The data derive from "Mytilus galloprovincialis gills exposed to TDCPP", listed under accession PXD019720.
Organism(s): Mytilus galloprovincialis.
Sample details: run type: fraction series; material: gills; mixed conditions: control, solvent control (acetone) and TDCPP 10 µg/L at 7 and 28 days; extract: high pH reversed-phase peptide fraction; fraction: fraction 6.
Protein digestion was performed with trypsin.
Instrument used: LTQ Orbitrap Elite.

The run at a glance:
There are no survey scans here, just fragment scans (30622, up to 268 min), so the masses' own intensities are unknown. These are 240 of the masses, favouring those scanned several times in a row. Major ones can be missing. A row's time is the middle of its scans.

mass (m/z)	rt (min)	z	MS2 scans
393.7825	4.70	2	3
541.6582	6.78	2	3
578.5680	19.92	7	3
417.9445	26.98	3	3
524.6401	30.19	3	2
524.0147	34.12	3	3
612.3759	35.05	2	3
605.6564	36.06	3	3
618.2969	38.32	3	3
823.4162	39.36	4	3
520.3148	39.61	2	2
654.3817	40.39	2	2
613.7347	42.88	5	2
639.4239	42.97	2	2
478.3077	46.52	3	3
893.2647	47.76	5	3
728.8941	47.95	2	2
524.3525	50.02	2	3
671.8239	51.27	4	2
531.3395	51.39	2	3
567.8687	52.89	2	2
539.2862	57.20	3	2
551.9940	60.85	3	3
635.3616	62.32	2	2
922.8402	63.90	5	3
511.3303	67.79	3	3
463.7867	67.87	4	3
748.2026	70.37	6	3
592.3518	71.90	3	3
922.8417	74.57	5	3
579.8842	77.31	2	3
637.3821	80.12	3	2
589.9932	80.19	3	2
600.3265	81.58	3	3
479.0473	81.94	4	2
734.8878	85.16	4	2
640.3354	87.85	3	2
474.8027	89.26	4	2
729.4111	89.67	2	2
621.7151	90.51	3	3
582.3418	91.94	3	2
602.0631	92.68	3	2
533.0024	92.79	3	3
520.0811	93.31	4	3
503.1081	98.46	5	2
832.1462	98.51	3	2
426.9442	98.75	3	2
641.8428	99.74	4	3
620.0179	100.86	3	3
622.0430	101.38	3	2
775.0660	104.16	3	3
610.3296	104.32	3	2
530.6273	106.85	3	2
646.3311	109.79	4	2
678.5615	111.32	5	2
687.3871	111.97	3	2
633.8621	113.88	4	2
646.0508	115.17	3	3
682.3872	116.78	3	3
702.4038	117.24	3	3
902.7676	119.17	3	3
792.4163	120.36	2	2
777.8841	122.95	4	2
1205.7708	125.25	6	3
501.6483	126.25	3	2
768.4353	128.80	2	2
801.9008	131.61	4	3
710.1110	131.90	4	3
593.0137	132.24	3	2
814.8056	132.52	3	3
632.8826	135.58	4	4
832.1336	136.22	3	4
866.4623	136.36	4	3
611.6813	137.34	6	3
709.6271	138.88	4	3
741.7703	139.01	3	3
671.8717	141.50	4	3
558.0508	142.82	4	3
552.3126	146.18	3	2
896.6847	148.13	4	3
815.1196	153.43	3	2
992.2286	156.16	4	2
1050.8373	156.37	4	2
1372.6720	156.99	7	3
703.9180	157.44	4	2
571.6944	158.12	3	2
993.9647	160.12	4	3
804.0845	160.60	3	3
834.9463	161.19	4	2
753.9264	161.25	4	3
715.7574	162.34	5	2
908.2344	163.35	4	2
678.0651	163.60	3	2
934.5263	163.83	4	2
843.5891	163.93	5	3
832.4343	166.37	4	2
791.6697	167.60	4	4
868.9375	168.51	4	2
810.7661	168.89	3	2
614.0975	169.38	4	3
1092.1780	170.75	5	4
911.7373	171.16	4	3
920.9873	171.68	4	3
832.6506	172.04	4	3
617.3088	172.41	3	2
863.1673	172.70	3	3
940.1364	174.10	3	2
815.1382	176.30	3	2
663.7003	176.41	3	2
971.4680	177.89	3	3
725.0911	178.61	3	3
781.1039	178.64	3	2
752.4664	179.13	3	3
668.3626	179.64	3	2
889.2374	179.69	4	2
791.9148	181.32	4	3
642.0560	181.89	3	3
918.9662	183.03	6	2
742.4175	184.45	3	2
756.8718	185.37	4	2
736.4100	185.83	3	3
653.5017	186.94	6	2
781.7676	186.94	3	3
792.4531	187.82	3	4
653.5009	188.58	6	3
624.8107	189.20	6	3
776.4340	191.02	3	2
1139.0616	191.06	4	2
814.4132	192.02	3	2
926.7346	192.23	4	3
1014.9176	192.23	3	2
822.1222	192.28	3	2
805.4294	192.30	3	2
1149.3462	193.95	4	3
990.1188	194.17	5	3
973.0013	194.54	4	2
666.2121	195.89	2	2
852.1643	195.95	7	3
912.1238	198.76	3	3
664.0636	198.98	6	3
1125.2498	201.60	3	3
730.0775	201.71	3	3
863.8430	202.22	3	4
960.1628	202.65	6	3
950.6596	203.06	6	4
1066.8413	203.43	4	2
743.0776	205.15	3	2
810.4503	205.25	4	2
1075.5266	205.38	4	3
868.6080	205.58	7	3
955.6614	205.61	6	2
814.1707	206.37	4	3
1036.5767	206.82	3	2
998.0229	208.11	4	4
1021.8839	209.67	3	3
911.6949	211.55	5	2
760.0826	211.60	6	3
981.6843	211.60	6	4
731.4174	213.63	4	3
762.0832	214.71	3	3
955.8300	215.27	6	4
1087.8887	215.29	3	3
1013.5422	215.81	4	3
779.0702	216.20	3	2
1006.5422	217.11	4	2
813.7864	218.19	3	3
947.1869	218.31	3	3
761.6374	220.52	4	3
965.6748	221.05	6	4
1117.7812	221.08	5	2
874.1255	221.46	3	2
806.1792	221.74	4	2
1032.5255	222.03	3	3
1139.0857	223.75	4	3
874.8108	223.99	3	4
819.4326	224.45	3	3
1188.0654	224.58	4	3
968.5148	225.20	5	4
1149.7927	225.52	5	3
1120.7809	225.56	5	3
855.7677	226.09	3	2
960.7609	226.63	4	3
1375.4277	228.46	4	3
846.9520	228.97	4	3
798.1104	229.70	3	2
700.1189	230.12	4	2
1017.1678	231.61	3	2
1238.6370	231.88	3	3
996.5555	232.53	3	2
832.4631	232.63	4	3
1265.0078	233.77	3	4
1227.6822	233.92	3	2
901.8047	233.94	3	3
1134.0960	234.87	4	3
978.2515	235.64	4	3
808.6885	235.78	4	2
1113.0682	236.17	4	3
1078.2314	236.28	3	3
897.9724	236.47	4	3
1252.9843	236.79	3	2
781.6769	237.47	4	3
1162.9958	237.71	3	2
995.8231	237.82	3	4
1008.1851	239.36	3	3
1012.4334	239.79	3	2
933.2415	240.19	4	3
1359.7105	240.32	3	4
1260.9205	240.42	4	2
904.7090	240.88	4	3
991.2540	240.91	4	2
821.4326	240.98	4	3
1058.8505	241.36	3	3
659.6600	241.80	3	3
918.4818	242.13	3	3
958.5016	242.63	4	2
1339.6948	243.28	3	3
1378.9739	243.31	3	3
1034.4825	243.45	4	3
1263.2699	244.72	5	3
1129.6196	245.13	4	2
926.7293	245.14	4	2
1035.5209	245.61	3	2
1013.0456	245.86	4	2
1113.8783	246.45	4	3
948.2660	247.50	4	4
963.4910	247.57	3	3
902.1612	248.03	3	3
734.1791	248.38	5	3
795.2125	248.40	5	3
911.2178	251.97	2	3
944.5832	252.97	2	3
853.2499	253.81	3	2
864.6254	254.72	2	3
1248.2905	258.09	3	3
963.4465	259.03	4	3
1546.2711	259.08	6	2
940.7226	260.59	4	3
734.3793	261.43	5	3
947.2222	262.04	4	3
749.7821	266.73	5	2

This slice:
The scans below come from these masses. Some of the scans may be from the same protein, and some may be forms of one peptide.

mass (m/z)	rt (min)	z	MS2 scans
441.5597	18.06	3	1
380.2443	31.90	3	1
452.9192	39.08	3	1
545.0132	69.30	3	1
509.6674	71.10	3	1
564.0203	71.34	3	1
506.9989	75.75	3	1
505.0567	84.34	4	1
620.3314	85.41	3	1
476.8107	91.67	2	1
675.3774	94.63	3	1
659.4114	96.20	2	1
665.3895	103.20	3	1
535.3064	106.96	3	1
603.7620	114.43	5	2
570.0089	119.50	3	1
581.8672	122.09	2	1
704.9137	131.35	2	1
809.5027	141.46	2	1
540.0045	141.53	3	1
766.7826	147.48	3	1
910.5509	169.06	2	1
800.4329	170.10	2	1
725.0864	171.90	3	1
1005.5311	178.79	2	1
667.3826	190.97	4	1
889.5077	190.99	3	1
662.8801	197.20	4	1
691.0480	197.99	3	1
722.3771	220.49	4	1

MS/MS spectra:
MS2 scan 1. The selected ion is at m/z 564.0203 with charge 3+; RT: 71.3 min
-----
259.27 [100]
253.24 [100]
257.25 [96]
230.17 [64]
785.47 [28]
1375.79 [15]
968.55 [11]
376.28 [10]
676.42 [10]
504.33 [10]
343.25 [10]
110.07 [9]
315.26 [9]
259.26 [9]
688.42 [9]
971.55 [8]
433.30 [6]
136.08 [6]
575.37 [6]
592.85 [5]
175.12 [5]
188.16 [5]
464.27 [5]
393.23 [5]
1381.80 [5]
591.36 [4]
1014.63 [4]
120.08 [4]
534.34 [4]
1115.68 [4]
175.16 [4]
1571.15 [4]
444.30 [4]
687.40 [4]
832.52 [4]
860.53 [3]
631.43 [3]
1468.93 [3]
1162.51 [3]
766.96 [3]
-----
Fragment annotation: y1+ +K(+229.16) = 376.28, y2+ +G = 433.30, y3+ +A = 504.33, y4+ +A = 575.37, y5+ +T = 676.42, y7+ +AL = 860.53, b5+ = 1014.63, b6+ +T = 1115.68, intact tag = 230.17
Call: (+229.16)-NK(+229.16)EALTAAGK(+229.16) 0.90

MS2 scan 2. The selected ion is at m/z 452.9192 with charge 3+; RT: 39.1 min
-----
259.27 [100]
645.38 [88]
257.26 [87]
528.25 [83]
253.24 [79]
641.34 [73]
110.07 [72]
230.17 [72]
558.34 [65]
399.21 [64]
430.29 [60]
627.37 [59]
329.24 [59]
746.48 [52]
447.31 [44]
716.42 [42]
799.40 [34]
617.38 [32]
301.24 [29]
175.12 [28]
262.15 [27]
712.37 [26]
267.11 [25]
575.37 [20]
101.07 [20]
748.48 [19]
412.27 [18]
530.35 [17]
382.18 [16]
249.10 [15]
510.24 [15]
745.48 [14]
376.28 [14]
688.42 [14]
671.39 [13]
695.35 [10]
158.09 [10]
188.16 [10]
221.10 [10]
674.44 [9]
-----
Fragment annotation: y1+ +R = 175.12, y2+ +S = 262.15, y3+ +H = 399.21, y4+ +E = 528.25, y5+ +I = 641.34, y6+ +A = 712.37, y7+ +S = 799.40, b1+ +(+229.16)-V = 329.24, b2+ +T = 430.29, b3+ +Q = 558.34, b4+ +S = 645.38, b5+ +A = 716.42, y1-NH3+ = 158.09, y3-NH3+ = 382.18, y4-H2O+ = 510.24, y6-NH3+ = 695.35, b2-H2O+ = 412.27, b4-H2O+ = 627.37, a1+ = 301.24, a3+ = 530.35, a4+ = 617.38, a5+ = 688.42, internal EH-H2O = 249.10, internal EH = 267.11, Q immonium = 101.07, H immonium = 110.07, intact tag = 230.17
Call: (+229.16)-VTQSAIEHSR 0.99

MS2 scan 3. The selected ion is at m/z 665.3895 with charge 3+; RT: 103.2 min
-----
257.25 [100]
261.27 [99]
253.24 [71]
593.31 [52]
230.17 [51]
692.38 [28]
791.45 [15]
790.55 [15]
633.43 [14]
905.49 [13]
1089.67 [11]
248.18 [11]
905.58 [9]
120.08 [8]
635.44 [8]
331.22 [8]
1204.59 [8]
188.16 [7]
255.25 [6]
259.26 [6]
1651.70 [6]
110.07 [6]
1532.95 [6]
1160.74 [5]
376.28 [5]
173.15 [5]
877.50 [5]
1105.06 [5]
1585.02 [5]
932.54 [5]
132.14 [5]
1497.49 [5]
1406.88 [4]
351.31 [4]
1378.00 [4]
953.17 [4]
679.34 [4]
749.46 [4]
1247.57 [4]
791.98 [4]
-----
Fragment annotation: y1+ +K(+229.16) = 376.28, y3+ +GK(+229.16) = 790.55, y4+ +N(+0.98) = 905.58, y6+ +PS = 1089.67, b1+ +(+229.16)-T = 331.22, b3+ +FD = 593.31, b4+ +V = 692.38, b5+ +V = 791.45, b6+ +N = 905.49, b9+ +PSN(+0.98) = 1204.59, a6+ = 877.50, F immonium = 120.08, intact tag = 230.17
Call: (+229.16)-TFDVVNPSN(+0.98)GK(+229.16)K(+229.16) 0.99

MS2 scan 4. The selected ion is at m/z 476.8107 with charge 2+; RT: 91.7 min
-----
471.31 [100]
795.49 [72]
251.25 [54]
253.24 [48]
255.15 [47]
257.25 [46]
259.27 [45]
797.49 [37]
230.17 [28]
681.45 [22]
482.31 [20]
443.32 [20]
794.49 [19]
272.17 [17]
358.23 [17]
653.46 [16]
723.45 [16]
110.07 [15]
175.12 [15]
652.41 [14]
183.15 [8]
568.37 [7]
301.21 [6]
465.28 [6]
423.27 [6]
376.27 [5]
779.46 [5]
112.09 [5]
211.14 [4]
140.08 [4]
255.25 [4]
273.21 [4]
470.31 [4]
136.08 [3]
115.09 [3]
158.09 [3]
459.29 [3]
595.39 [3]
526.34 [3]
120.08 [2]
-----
Fragment annotation: y1+ +R = 175.12, y2+ +P = 272.17, y4+ +PI = 482.31, y5+ +I = 595.39, y6+ +G = 652.41, b1+ +(+229.16)-A = 301.21, b2+ +G = 358.23, b3+ +I = 471.31, b4+ +P = 568.37, b5+ +I = 681.45, y1-NH3+ = 158.09, y2-NH3+ = 255.15, y4-NH3+ = 465.28, a1+ = 273.21, a3+ = 443.32, a5+ = 653.46, R-NH3 immonium = 112.09, intact tag = 230.17
Call: (+229.16)-AGIPIPR 0.99

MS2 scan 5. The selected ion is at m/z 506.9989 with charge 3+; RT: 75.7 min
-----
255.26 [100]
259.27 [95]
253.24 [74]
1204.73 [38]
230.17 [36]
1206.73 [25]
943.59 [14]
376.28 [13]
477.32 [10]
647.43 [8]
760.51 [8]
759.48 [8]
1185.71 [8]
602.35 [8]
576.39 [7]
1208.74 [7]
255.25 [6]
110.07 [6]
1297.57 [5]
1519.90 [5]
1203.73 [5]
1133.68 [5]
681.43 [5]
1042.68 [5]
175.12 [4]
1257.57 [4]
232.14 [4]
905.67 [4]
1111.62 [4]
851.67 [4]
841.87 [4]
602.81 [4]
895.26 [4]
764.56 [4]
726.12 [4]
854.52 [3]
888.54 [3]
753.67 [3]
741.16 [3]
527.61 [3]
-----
Fragment annotation: y1+ +K(+229.16) = 376.28, y2+ +T = 477.32, y3+ +V = 576.39, y4+ +A = 647.43, y5+ +L = 760.51, b3+ +(+229.16)-GK(+229.16)D = 759.48, b5+ +LA = 943.59, intact tag = 230.17
Call: (+229.16)-GK(+229.16)DLAVTK(+229.16) 0.90

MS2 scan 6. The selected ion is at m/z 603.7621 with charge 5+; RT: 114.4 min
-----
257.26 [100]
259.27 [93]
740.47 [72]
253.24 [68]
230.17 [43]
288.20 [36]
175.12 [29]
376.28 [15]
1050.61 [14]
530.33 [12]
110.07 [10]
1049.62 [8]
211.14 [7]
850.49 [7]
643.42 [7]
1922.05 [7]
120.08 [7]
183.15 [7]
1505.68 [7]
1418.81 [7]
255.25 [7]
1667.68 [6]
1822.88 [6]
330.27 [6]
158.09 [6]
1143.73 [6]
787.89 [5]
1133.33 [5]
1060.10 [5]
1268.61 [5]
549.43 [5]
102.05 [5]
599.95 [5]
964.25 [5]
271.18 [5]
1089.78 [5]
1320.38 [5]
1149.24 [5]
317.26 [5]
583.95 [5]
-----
Fragment annotation: y1+ +R = 175.12, y2+ +L = 288.20, y4+ +IE = 530.33, y5+ +I = 643.42, y6+ +P = 740.47, y1-NH3+ = 158.09, y2-NH3+ = 271.18, E immonium = 102.05, intact tag = 230.17
Call: (+229.16)-QK(+229.16)K(+229.16)EDWESQAK(+229.16)PIIELR 0.90

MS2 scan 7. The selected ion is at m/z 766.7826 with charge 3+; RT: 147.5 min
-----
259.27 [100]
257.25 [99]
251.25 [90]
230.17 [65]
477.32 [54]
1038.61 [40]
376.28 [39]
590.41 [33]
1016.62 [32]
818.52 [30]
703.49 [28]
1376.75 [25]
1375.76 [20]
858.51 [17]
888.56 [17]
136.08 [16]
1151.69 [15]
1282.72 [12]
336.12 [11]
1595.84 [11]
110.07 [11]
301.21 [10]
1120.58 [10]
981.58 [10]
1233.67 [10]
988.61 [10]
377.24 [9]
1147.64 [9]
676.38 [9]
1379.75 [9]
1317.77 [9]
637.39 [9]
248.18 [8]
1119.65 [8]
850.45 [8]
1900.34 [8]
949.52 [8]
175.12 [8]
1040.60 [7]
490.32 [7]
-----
Fragment annotation: y1+ +K(+229.16) = 376.28, y2+ +T = 477.32, y3+ +I = 590.41, y4+ +L = 703.49, y5+ +D = 818.52, y6+ +Y = 981.58, y7+ +G = 1038.61, y8+ +L = 1151.69, y9+ +M = 1282.72, b4+ = 888.56, b5+ +Q = 1016.62, b8+ +MLG = 1317.77, b10+ +YD = 1595.84, internal GYD = 336.12, Y immonium = 136.08, intact tag = 230.17
Call: (+229.16)-K(+229.16)TAEQMLGYDLITK(+229.16) 0.99

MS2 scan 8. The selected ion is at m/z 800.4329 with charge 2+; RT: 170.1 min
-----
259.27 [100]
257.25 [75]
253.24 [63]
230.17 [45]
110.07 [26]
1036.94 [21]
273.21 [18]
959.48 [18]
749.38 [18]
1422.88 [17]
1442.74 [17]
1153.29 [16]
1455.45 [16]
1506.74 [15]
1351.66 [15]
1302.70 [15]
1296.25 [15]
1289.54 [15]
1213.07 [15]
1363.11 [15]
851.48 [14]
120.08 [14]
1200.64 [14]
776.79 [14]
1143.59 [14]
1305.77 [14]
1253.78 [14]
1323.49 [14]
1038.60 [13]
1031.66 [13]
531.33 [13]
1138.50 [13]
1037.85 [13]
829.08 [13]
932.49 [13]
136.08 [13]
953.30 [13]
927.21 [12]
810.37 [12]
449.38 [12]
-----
Fragment annotation: none
Call: no peptide assigned

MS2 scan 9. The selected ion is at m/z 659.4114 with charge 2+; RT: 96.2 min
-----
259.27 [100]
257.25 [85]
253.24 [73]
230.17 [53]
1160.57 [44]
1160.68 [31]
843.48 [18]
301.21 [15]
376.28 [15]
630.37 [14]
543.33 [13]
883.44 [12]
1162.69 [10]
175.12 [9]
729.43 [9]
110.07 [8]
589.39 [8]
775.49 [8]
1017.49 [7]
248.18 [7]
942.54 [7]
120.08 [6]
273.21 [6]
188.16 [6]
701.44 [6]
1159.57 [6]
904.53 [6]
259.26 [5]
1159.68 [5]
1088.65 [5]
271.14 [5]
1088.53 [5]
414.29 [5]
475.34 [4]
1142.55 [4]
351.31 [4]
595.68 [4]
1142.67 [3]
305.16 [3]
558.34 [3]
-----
Fragment annotation: y1+ +K(+229.16) = 376.28, y2+ +V = 475.34, y3+ +N = 589.39, y5+ +SV = 775.49, y6+ +E = 904.53, b1+ +(+229.16)-A = 301.21, b2+ +L = 414.29, b3+ +E = 543.33, b4+ +S = 630.37, b5+ +V = 729.43, b6+ +N = 843.48, b7+ +V = 942.54, a1+ = 273.21, a5+ = 701.44, intact tag = 230.17
Call: (+229.16)-ALESVNVK(+229.16) 0.99

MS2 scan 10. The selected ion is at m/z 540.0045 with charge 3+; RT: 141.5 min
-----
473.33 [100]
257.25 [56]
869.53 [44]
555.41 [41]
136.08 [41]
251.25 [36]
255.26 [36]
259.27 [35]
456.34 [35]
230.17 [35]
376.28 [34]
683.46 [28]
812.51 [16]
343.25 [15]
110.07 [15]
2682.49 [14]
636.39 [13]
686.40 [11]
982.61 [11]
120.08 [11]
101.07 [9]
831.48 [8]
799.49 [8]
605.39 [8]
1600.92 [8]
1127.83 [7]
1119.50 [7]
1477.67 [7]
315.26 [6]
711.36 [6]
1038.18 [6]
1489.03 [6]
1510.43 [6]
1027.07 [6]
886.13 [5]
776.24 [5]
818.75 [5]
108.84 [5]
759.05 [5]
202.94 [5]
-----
Fragment annotation: y1+ +K(+229.16) = 376.28, y2+ +P = 473.33, y3+ +Y = 636.39, b1+ +(+229.16)-I = 343.25, b2+ +L = 456.34, b3+ +V = 555.41, b4+ +Q = 683.46, b5+ +E = 812.51, b6+ +G = 869.53, b7+ +I = 982.61, a1+ = 315.26, Q immonium = 101.07, Y immonium = 136.08, intact tag = 230.17
Call: (+229.16)-ILVQEGIYPK(+229.16) 0.99

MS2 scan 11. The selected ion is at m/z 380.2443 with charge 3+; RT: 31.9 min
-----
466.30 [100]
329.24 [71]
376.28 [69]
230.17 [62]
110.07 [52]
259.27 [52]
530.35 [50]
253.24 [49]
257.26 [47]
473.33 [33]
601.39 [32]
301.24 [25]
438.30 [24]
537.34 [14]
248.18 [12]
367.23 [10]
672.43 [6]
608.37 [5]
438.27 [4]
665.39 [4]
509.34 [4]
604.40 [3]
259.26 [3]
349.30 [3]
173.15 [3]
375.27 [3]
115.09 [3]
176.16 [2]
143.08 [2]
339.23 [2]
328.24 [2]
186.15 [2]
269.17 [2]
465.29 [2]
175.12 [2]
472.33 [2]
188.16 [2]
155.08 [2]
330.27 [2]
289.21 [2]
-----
Fragment annotation: y1+ +K(+229.16) = 376.28, y2+ +P = 473.33, y3+ +G = 530.35, y4+ +A = 601.39, y5+ +A = 672.43, b1+ +(+229.16)-V = 329.24, b2+ +H = 466.30, b3+ +A = 537.34, b3++ = 269.17, b4+ +A = 608.37, b5+ +G = 665.39, a1+ = 301.24, a2+ = 438.30, a3+ = 509.34, internal AA-CO = 115.09, internal AA = 143.08, internal GP = 155.08, H immonium = 110.07, intact tag = 230.17
Call: (+229.16)-VHAAGPK(+229.16) picked at isotope +1 0.99

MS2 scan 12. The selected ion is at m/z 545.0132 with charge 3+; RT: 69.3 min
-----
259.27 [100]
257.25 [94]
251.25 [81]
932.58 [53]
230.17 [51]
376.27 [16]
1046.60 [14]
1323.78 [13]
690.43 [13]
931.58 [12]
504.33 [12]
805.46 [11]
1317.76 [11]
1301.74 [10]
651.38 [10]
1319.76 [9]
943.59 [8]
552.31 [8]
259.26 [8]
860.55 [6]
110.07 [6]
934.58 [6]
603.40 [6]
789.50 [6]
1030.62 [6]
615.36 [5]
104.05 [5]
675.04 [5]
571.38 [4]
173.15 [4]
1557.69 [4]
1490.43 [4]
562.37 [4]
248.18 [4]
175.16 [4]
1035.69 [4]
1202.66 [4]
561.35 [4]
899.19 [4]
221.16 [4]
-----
Fragment annotation: y1+ +K(+229.16) = 376.27, y2+ +Q = 504.33, y3+ +V = 603.40, y4+ +S = 690.43, y5+ +D = 805.46, y7+ +LQ = 1046.60, b4+ = 943.59, b5+ +S = 1030.62, intact tag = 230.17
Call: (+229.16)-K(+229.16)LQDSVQK(+229.16) 0.90

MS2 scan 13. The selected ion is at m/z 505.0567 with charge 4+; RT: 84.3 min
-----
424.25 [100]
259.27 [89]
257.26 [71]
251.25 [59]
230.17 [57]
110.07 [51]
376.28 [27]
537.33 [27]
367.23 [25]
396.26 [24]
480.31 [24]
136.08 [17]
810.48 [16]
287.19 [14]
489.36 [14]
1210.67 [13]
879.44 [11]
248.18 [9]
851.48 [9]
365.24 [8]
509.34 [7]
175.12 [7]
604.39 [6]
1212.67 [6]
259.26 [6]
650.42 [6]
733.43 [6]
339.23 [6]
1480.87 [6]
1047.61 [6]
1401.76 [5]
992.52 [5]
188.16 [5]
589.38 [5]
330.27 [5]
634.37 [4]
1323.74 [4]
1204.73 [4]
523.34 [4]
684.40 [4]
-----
Fragment annotation: y1+ +K(+229.16) = 376.28, y2+ +I = 489.36, y3+ +D = 604.39, y4+ +E = 733.43, y6+ +NK(+229.16) = 1204.73, y7++ +Y = 684.40, y8+ +L = 1480.87, b1+ +(+229.16)-G = 287.19, b2+ +H = 424.25, b3+ +I = 537.33, b4+ +L = 650.42, b7-NH3++ = 634.37, a2+ = 396.26, a3+ = 509.34, H immonium = 110.07, Y immonium = 136.08, intact tag = 230.17
Call: (+229.16)-GHILYNK(+229.16)EDIK(+229.16) 0.99

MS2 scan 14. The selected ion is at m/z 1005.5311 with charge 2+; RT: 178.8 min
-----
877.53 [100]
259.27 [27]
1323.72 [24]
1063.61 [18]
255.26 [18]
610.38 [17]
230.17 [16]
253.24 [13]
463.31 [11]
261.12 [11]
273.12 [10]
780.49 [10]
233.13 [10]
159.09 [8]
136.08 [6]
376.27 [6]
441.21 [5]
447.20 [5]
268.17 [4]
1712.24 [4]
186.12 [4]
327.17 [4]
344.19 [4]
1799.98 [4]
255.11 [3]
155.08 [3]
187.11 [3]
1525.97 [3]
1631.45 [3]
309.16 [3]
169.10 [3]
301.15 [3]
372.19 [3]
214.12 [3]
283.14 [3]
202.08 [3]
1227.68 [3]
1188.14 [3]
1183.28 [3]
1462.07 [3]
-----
Fragment annotation: y1+ +K(+229.16) = 376.27, y2+ +S = 463.31, y3+ +F = 610.38, y5+ +GL = 780.49, y6+ +P = 877.53, y7+ +W = 1063.61, y9+ +PY = 1323.72, b3+ +ASN = 273.12, b4+ +V = 372.19, b3-H2O+ = 255.11, b5-H2O+ = 441.21, a4+ = 344.19, internal PG = 155.08, internal VS-H2O = 169.10, internal NV-CO = 186.12, internal VS = 187.11, internal SN = 202.08, internal NV = 214.12, internal PY-CO = 233.13, internal PY = 261.12, internal PGL = 268.17, internal SNV-H2O = 283.14, internal SNV = 301.15, internal PYW = 447.20, Y immonium = 136.08, W immonium = 159.09, intact tag = 230.17
Call: ASNVSVEPYWPGLFSK(+229.16) 0.99

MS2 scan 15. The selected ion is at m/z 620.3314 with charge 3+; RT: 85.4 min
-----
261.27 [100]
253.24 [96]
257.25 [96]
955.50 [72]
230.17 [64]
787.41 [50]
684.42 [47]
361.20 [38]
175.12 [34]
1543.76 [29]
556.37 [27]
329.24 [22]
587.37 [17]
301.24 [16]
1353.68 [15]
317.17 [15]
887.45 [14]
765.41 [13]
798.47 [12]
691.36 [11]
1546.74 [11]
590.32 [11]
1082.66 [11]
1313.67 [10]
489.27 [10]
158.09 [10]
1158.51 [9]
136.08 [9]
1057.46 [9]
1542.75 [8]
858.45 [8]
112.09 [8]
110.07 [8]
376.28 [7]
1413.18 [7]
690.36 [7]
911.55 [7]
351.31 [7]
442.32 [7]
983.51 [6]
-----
Fragment annotation: y1+ +R = 175.12, y2+ +W = 361.20, y5+ +TVE = 690.36, y6+ +P = 787.41, y7+ +A = 858.45, y8+ +P = 955.50, b2+ +(+229.16)-C(+57.02)V = 489.27, b3+ +T = 590.32, b4+ +T = 691.36, y1-NH3+ = 158.09, y12-NH3+ = 1353.68, b6-NH3+ = 887.45, R-NH3 immonium = 112.09, intact tag = 230.17
Call: (+229.16)-C(+57.02)VTTGRPAPTVEWR 0.98

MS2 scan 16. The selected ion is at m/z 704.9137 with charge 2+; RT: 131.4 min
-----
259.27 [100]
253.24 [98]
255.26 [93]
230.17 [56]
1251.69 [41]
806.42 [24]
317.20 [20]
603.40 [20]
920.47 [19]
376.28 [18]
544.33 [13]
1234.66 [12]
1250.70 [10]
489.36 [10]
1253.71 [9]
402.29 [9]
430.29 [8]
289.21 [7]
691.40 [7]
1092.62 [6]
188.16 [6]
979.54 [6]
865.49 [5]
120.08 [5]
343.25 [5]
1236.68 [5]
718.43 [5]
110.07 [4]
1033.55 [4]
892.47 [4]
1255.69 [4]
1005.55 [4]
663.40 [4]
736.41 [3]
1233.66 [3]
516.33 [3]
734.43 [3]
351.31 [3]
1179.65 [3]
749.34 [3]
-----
Fragment annotation: y1+ +K(+229.16) = 376.28, y2+ +L = 489.36, y3+ +N = 603.40, y4+ +D = 718.43, y5+ +F = 865.49, y6+ +N = 979.54, y7+ +L = 1092.62, b1+ +(+229.16)-S = 317.20, b2+ +L = 430.29, b3+ +N = 544.33, b4+ +F = 691.40, b5+ +D = 806.42, b6+ +N = 920.47, b7+ +L = 1033.55, a1+ = 289.21, a2+ = 402.29, a3+ = 516.33, a4+ = 663.40, a6+ = 892.47, a7+ = 1005.55, F immonium = 120.08, intact tag = 230.17
Call: (+229.16)-SLNFDNLK(+229.16) 0.99

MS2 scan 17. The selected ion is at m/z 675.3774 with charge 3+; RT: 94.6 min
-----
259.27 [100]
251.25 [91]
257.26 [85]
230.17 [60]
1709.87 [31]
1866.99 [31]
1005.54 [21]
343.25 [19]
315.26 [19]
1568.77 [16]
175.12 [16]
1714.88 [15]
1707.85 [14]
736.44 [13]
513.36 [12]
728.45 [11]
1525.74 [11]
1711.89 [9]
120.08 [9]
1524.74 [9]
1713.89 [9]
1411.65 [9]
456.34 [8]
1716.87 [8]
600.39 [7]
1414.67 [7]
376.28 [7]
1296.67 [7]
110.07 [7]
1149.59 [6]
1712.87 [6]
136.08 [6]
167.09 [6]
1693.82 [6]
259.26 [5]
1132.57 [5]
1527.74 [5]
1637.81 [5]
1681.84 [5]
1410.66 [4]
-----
Fragment annotation: y1+ +R = 175.12, y6+ = 1005.54, y8+ +GS = 1149.59, y9+ +F = 1296.67, y12+ +GSQ = 1568.77, y13+ +I = 1681.84, b1+ +(+229.16)-I = 343.25, b2+ +I = 456.34, b3+ +G = 513.36, b4+ +S = 600.39, b5+ +Q = 728.45, y8-NH3+ = 1132.57, a1+ = 315.26, F immonium = 120.08, intact tag = 230.17
Call: (+229.16)-IIGSQFGSK(+229.16)EENTR 0.99

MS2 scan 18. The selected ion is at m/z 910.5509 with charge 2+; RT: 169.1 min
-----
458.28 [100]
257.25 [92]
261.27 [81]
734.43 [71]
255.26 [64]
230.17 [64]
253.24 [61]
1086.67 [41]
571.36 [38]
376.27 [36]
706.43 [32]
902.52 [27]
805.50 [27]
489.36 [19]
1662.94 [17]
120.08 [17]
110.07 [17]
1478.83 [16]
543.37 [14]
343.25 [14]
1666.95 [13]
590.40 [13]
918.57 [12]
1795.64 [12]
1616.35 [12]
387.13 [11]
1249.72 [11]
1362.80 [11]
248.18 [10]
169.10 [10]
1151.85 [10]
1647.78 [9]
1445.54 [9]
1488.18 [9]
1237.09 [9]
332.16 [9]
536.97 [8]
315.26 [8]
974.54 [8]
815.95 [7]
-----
Fragment annotation: y1+ +K(+229.16) = 376.27, y2+ +I = 489.36, y3+ +T = 590.40, y5+ +SQ = 805.50, y6+ +I = 918.57, y8+ +PA = 1086.67, y9+ +Y = 1249.72, y10+ +I = 1362.80, b1+ +(+229.16)-L = 343.25, b2+ +D = 458.28, b3+ +I = 571.36, b4+ +Y = 734.43, b6+ +PA = 902.52, a1+ = 315.26, a3+ = 543.37, a4+ = 706.43, internal PA = 169.10, internal YPA = 332.16, intact tag = 230.17
Call: (+229.16)-LDIYPAISQTIK(+229.16) 0.99

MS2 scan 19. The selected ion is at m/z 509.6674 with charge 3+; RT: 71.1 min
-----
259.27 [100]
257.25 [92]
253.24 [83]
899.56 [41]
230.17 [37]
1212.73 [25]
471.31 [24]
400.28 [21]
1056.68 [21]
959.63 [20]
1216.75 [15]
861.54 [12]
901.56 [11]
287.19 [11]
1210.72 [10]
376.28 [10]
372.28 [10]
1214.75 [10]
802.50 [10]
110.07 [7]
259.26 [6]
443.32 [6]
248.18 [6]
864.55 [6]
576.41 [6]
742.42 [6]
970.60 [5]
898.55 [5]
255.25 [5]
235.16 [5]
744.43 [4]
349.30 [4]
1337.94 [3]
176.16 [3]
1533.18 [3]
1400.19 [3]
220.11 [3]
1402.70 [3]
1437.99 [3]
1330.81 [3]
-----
Fragment annotation: y1+ +K(+229.16) = 376.28, y4+ +PEK(+229.16) = 959.63, y5+ +P = 1056.68, b1+ +(+229.16)-G = 287.19, b2+ +I = 400.28, b3+ +A = 471.31, a2+ = 372.28, a3+ = 443.32, intact tag = 230.17
Call: (+229.16)-GIAPPEK(+229.16)K(+229.16) 0.85

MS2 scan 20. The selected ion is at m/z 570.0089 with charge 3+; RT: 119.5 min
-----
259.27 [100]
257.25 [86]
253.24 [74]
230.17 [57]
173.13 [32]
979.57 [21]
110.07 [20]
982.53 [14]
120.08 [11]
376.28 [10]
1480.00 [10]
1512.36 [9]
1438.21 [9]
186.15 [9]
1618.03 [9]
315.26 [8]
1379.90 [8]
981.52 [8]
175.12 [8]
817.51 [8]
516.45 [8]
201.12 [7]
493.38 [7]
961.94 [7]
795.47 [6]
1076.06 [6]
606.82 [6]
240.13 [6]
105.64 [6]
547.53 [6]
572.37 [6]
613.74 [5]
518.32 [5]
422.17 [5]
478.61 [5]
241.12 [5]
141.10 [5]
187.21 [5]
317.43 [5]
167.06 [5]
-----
Fragment annotation: none
Call: no reliable match

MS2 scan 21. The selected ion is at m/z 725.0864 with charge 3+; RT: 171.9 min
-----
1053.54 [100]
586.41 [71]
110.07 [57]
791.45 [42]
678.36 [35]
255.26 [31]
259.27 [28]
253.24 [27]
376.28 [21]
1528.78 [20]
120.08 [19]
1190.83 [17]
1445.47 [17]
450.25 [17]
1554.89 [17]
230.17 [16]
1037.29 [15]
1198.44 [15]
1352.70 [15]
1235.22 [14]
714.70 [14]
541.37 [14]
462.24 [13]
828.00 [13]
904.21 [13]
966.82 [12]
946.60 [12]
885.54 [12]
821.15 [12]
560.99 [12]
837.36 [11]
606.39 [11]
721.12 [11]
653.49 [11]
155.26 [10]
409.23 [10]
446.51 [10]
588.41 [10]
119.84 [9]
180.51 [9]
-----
Fragment annotation: y1+ +K(+229.16) = 376.28, y3+ +PI = 586.41, b2+ +(+229.16)-GY = 450.25, b4+ +ID = 678.36, b5+ +L = 791.45, b7+ +FD = 1053.54, H immonium = 110.07, F immonium = 120.08, intact tag = 230.17
Call: (+229.16)-GYIDLFDVQAVHPIK(+229.16) 0.85

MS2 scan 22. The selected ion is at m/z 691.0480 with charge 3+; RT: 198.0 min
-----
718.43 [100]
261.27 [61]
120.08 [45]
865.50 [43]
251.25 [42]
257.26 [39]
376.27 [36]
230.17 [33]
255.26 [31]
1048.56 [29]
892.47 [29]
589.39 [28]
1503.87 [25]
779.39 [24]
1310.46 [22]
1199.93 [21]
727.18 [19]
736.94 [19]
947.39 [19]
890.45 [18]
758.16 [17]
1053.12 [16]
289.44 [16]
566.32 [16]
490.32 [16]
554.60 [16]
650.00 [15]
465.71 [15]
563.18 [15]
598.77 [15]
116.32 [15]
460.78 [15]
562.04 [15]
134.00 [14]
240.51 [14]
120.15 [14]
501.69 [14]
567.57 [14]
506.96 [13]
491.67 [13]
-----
Fragment annotation: y1+ +K(+229.16) = 376.27, y4+ +DC(+57.02)Q = 779.39, y5+ +I = 892.47, b2+ +(+229.16)-IF = 490.32, b3+ +V = 589.39, b4+ +E = 718.43, b5+ +F = 865.50, b7-H2O+ = 1048.56, F immonium = 120.08, intact tag = 230.17
Call: (+229.16)-IFVEFNSIIDC(+57.02)QK(+229.16) 0.99

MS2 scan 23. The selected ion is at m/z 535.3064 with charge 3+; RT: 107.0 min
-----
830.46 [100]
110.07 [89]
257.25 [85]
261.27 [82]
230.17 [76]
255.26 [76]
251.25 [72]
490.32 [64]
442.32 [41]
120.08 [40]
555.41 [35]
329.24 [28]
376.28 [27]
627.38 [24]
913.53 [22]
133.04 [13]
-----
Fragment annotation: y1+ +K(+229.16) = 376.28, y2+ +N = 490.32, y3+ +H = 627.38, b1+ +(+229.16)-V = 329.24, b2+ +I = 442.32, b3+ +L = 555.41, b5+ +C(+57.02)D = 830.46, H immonium = 110.07, F immonium = 120.08, C(cam) immonium = 133.04, intact tag = 230.17
Call: (+229.16)-VILC(+57.02)DFHNK(+229.16) 0.99

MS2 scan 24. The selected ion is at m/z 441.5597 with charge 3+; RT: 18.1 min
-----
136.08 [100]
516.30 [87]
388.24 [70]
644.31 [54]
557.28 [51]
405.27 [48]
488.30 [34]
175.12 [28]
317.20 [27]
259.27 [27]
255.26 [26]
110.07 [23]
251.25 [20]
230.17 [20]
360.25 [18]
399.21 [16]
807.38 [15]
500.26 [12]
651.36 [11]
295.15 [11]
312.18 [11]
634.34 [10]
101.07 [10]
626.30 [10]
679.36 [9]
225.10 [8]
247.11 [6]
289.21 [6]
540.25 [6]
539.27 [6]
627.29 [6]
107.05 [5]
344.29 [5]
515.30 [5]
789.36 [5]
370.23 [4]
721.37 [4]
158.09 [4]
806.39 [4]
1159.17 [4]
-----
Fragment annotation: y1+ +R = 175.12, y2+ +H = 312.18, y3+ +S = 399.21, y4+ +T = 500.26, y5+ +G = 557.28, y6+ +S = 644.31, y7+ +Y = 807.38, b1+ +(+229.16)-S = 317.20, b2+ +A = 388.24, b3+ +Q = 516.30, b4+ +Y = 679.36, y1-NH3+ = 158.09, y2-NH3+ = 295.15, y5-H2O+ = 539.27, y5-NH3+ = 540.25, y6-H2O+ = 626.30, y6-NH3+ = 627.29, y7-H2O+ = 789.36, b2-H2O+ = 370.23, b6-NH3+ = 806.39, a1+ = 289.21, a2+ = 360.25, a3+ = 488.30, a4+ = 651.36, internal SH = 225.10, Q immonium = 101.07, H immonium = 110.07, Y immonium = 136.08, intact tag = 230.17
Call: (+229.16)-SAQYSGTSHR 0.99

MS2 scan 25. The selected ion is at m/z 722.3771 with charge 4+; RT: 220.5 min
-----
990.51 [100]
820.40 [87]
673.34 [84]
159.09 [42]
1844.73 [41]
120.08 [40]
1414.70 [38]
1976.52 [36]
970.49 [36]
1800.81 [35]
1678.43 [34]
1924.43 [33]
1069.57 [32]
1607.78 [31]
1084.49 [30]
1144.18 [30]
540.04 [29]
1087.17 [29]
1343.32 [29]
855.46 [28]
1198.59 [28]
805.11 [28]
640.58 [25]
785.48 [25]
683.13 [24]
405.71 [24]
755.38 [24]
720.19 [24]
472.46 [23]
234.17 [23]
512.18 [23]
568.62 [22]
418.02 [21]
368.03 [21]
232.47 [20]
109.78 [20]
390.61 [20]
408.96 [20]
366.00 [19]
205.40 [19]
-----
Fragment annotation: y7+ = 855.46, y8+ +D = 970.49, y9+ +V = 1069.57, y10+ +E = 1198.59, b5+ = 673.34, b6+ +F = 820.40, b8+ +LG = 990.51, F immonium = 120.08, W immonium = 159.09
Call: (+229.16)-SPGSDFLGILAWTNEVDLETVHTR 0.90

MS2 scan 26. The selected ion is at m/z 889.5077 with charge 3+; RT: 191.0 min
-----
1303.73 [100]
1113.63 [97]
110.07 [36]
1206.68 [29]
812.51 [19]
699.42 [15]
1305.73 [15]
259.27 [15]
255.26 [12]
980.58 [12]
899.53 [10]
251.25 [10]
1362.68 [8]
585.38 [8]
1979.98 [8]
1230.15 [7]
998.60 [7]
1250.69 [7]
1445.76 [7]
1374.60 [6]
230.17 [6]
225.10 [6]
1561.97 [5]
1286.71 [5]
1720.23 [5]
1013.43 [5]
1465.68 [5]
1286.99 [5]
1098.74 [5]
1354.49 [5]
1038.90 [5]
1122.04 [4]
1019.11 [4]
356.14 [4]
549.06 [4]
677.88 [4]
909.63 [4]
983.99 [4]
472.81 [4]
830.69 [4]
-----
Fragment annotation: y8+ = 980.58, y10+ +PE = 1206.68, y11+ +P = 1303.73, b3+ +(+229.16)-LLE = 585.38, b4+ +N = 699.42, b5+ +L = 812.51, b6+ +S = 899.53, b7+ +V = 998.60, b8+ +D = 1113.63, b9+ +H = 1250.69, y11-NH3+ = 1286.71, internal PEE = 356.14, H immonium = 110.07, intact tag = 230.17
Call: (+229.16)-LLENLSVDHLPPEEIITHVLR 0.99

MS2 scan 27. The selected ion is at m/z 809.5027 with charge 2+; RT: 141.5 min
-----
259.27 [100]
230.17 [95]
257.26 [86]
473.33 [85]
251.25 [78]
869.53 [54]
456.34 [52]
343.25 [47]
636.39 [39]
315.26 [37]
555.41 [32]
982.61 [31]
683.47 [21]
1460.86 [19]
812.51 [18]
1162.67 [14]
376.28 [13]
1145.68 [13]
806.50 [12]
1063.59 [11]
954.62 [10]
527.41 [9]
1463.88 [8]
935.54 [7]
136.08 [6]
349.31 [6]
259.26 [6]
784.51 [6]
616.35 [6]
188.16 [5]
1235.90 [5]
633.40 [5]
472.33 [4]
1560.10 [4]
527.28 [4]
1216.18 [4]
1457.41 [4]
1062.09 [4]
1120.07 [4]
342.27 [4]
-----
The same neutral mass as scan 10, at another charge and at about the same time. Shared peaks include scan 10's b3+, b4+, b5+, b6+, b7+, y1+, y2+ and y3+.
Fragment annotation: y1+ +K(+229.16) = 376.28, y2+ +P = 473.33, y3+ +Y = 636.39, y5+ +GI = 806.50, y6+ +E = 935.54, y7+ +Q = 1063.59, y8+ +V = 1162.67, b1+ +(+229.16)-I = 343.25, b2+ +L = 456.34, b3+ +V = 555.41, b4+ +Q = 683.47, b5+ +E = 812.51, b6+ +G = 869.53, b7+ +I = 982.61, b8+ +Y = 1145.68, a1+ = 315.26, a3+ = 527.41, a5+ = 784.51, a7+ = 954.62, Y immonium = 136.08, intact tag = 230.17
Call: (+229.16)-ILVQEGIYPK(+229.16) 0.99

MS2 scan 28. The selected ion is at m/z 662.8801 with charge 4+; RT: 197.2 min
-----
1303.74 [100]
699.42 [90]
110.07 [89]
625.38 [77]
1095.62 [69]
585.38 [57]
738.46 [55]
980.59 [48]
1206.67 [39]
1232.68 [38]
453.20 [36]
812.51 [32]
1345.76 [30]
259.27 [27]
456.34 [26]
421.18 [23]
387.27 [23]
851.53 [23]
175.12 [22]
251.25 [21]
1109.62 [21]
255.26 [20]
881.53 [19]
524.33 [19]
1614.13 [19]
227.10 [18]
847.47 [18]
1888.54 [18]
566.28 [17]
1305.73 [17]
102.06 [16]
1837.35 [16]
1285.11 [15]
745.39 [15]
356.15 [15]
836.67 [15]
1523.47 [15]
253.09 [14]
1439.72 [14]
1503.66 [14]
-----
Compared with scan 26, the neutral mass is about 18.01 Da lighter. Recurring here: scan 26's b3+, b4+, b5+, y10+ and y11+. Moved by the same mass: scan 26's b6+ to 881.53, b7+ to 980.59, b8+ to 1095.62, b9+ to 1232.68.
Fragment annotation: y1+ +R = 175.12, y3+ +VL = 387.27, y4+ +H = 524.33, y5+ +T = 625.38, y6+ +I = 738.46, y7+ +I = 851.53, y9+ +EE = 1109.62, y10+ +P = 1206.67, y11+ +P = 1303.74, b2+ +(+229.16)-LL = 456.34, b3+ +E = 585.38, b4+ +N = 699.42, b5+ +L = 812.51, b6+ +S(-18.01) = 881.53, b7+ +V = 980.59, b8+ +D = 1095.62, b9+ +H = 1232.68, b10+ +L = 1345.76, internal PE = 227.10, internal DH = 253.09, internal PEE = 356.15, internal S(-18.01)VDH = 421.18, internal PPEE = 453.20, internal PPEEI = 566.28, E immonium = 102.06, H immonium = 110.07
Call: (+229.16)-LLENLS(-18.01)VDHLPPEEIITHVLR 0.80; else (+229.16)-LLENLSVD(-18.01)HLPPEEIITHVLR 0.10
These differ only in where the modification sits.

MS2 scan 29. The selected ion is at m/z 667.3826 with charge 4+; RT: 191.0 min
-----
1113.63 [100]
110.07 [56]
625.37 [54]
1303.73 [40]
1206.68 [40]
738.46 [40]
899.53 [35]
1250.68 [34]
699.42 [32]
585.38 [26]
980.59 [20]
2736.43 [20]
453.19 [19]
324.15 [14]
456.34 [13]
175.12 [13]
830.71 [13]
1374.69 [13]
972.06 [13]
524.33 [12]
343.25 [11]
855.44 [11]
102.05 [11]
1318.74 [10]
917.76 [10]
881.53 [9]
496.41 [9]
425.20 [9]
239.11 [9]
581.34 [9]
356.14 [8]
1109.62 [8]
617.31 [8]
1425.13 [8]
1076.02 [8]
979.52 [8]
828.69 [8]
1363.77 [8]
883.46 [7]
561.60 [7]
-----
The same neutral mass as scan 26, at another charge and at about the same time. The peaks in common include that scan's b3+, b4+, b6+, b8+, b9+, y8+, y10+ and y11+.
Fragment annotation: y1+ +R = 175.12, y4+ +HVL = 524.33, y5+ +T = 625.37, y6+ +I = 738.46, y8+ +EI = 980.59, y9+ +E = 1109.62, y10+ +P = 1206.68, y11+ +P = 1303.73, b1+ +(+229.16)-L = 343.25, b2+ +L = 456.34, b3+ +E = 585.38, b4+ +N = 699.42, b6+ +LS = 899.53, b8+ +VD = 1113.63, b9+ +H = 1250.68, b10+ +L = 1363.77, b6-H2O+ = 881.53, internal TH = 239.11, internal PPE = 324.15, internal PEE = 356.14, internal PPEE = 453.19, E immonium = 102.05, H immonium = 110.07
Call: (+229.16)-LLENLSVDHLPPEEIITHVLR 0.99

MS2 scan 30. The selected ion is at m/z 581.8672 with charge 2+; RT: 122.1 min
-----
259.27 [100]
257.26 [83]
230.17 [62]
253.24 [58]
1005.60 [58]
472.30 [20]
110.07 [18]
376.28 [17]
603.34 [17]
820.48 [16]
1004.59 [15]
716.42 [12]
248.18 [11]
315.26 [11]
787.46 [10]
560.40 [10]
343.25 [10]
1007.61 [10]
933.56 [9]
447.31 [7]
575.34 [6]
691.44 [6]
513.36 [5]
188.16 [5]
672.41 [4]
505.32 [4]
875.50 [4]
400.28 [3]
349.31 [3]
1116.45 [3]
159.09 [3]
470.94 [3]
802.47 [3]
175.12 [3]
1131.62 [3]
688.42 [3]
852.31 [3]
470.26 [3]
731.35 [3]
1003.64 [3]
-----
Fragment annotation: none
Call: no confident match

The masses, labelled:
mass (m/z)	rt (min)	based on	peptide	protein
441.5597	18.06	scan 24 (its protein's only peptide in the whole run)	(+229.16)-SAQYSGTSHR	Uncharacterized protein (A0A8B6GH77) (rests on one peptide)
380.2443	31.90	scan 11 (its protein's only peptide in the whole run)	(+229.16)-VHAAGPK(+229.16) picked at isotope +1	Dynein heavy chain, axonemal (A0A8B6HHQ6) (rests on one peptide)
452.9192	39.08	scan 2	(+229.16)-VTQSAIEHSR	TRIM56 (A0A8B6C408)
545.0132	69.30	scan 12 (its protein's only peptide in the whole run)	(+229.16)-K(+229.16)LQDSVQK(+229.16)	Sulfide:quinone oxidoreductase, mitochondrial (A0A8B6H7H1) (rests on one peptide)
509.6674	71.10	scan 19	(+229.16)-GIAPPEK(+229.16)K(+229.16)	Heterogeneous nuclear ribonucleoprotein U-like protein 1 (A0A8B6GMB0)
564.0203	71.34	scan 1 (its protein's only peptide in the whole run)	(+229.16)-NK(+229.16)EALTAAGK(+229.16)	Dynein heavy chain, axonemal (A0A8B6HHQ6) (rests on one peptide)
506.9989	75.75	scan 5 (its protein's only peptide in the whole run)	(+229.16)-GK(+229.16)DLAVTK(+229.16)	Uncharacterized protein (A0A8B6C8J7) (rests on one peptide)
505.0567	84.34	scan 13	(+229.16)-GHILYNK(+229.16)EDIK(+229.16)	p24 family protein delta-1 (A0A8B6EG22)
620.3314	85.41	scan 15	(+229.16)-C(+57.02)VTTGRPAPTVEWR	Heparan sulfate proteoglycan 2 (Perlecan) (A0A8B6D4G6)
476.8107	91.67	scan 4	(+229.16)-AGIPIPR	Succinate--CoA ligase [ADP-forming] subunit beta, mitochondrial (A0A8B6DSZ3)
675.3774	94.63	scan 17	(+229.16)-IIGSQFGSK(+229.16)EENTR	Stalled ribosome sensor GCN1-like N-terminal domain-containing protein (A0A8B6DES8)
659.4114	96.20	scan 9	(+229.16)-ALESVNVK(+229.16)	Large ribosomal subunit protein P1 (A0A8B6BTE6)
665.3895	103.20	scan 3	(+229.16)-TFDVVNPSN(+0.98)GK(+229.16)K(+229.16)	Succinate-semialdehyde dehydrogenase (A0A8B6FPV6)
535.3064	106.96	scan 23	(+229.16)-VILC(+57.02)DFHNK(+229.16)	TRIM56 (A0A8B6C408)
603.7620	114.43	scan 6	(+229.16)-QK(+229.16)K(+229.16)EDWESQAK(+229.16)PIIELR	Engulfment and cell motility protein 1 (A0A8B6HUT0)
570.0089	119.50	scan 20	unassigned	-
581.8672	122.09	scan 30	unassigned	-
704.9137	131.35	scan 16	(+229.16)-SLNFDNLK(+229.16)	Uncharacterized protein (A0A3R5Q1G5)
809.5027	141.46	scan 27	(+229.16)-ILVQEGIYPK(+229.16)	Succinate-semialdehyde dehydrogenase (A0A8B6FPV6)
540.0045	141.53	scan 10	(+229.16)-ILVQEGIYPK(+229.16)	Succinate-semialdehyde dehydrogenase (A0A8B6FPV6)
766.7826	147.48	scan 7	(+229.16)-K(+229.16)TAEQMLGYDLITK(+229.16)	Succinate--CoA ligase [ADP-forming] subunit beta, mitochondrial (A0A8B6DSZ3)
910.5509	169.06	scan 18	(+229.16)-LDIYPAISQTIK(+229.16)	Heparan sulfate proteoglycan 2 (Perlecan) (A0A8B6D4G6)
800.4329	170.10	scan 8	unassigned	-
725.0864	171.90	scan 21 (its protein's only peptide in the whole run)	(+229.16)-GYIDLFDVQAVHPIK(+229.16)	Myotubularin-related protein 5/13 (A0A8B6BI89) (rests on one peptide)
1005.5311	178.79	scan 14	ASNVSVEPYWPGLFSK(+229.16)	Large ribosomal subunit protein P1 (A0A8B6BTE6)
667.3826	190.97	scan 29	(+229.16)-LLENLSVDHLPPEEIITHVLR	Heterogeneous nuclear ribonucleoprotein U-like protein 1 (A0A8B6GMB0)
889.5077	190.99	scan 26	(+229.16)-LLENLSVDHLPPEEIITHVLR	Heterogeneous nuclear ribonucleoprotein U-like protein 1 (A0A8B6GMB0)
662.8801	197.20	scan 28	(+229.16)-LLENLS(-18.01)VDHLPPEEIITHVLR (site uncertain)	Heterogeneous nuclear ribonucleoprotein U-like protein 1 (A0A8B6GMB0)
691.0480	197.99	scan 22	(+229.16)-IFVEFNSIIDC(+57.02)QK(+229.16)	Splicing factor U2AF subunit (A0A8B6BYF1)
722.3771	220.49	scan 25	(+229.16)-SPGSDFLGILAWTNEVDLETVHTR	a variant or close relative of Uncharacterized protein (A0A3R5Q1G5)

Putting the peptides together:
- Scans 1 and 11: 2 peptides of Dynein heavy chain, axonemal (MGAL_10B027675, A0A8B6HHQ6). These scans cover residues 112-121 and 185-191 of its 1453 residues.
- Scans 2 and 23: 2 peptides of TRIM56 (MGAL_10B060186, A0A8B6C408). These scans cover residues 303-312 and 432-440 of its 674 residues.
- Scans 3, 10 and 27: 2 peptides of Succinate-semialdehyde dehydrogenase (MGAL_10B030456, A0A8B6FPV6). These scans cover residues 59-70 and 330-339 of its 517 residues.
- Scans 4 and 7: 2 peptides of Succinate--CoA ligase [ADP-forming] subunit beta, mitochondrial (MGAL_10B061959, A0A8B6DSZ3). These scans cover residues 72-78 and 139-152 of its 483 residues.
- Scans 9 and 14: 2 peptides of Large ribosomal subunit protein P1 (MGAL_10B003333, A0A8B6BTE6). These scans cover residues 34-57 of its 112 residues.
- Scans 15 and 18: 2 peptides of Heparan sulfate proteoglycan 2 (Perlecan) (MGAL_10B011369, A0A8B6D4G6). These scans cover residues 681-694 and 931-942 of its 1949 residues.
- Scans 16 and 25: 2 peptides of Uncharacterized protein (AM593_04984, A0A3R5Q1G5) or of its close relatives.
- Scans 19, 26, 28 and 29: 2 peptides of Heterogeneous nuclear ribonucleoprotein U-like protein 1 (MGAL_10B089237, A0A8B6GMB0). These scans cover residues 287-307 and 412-419 of its 823 residues.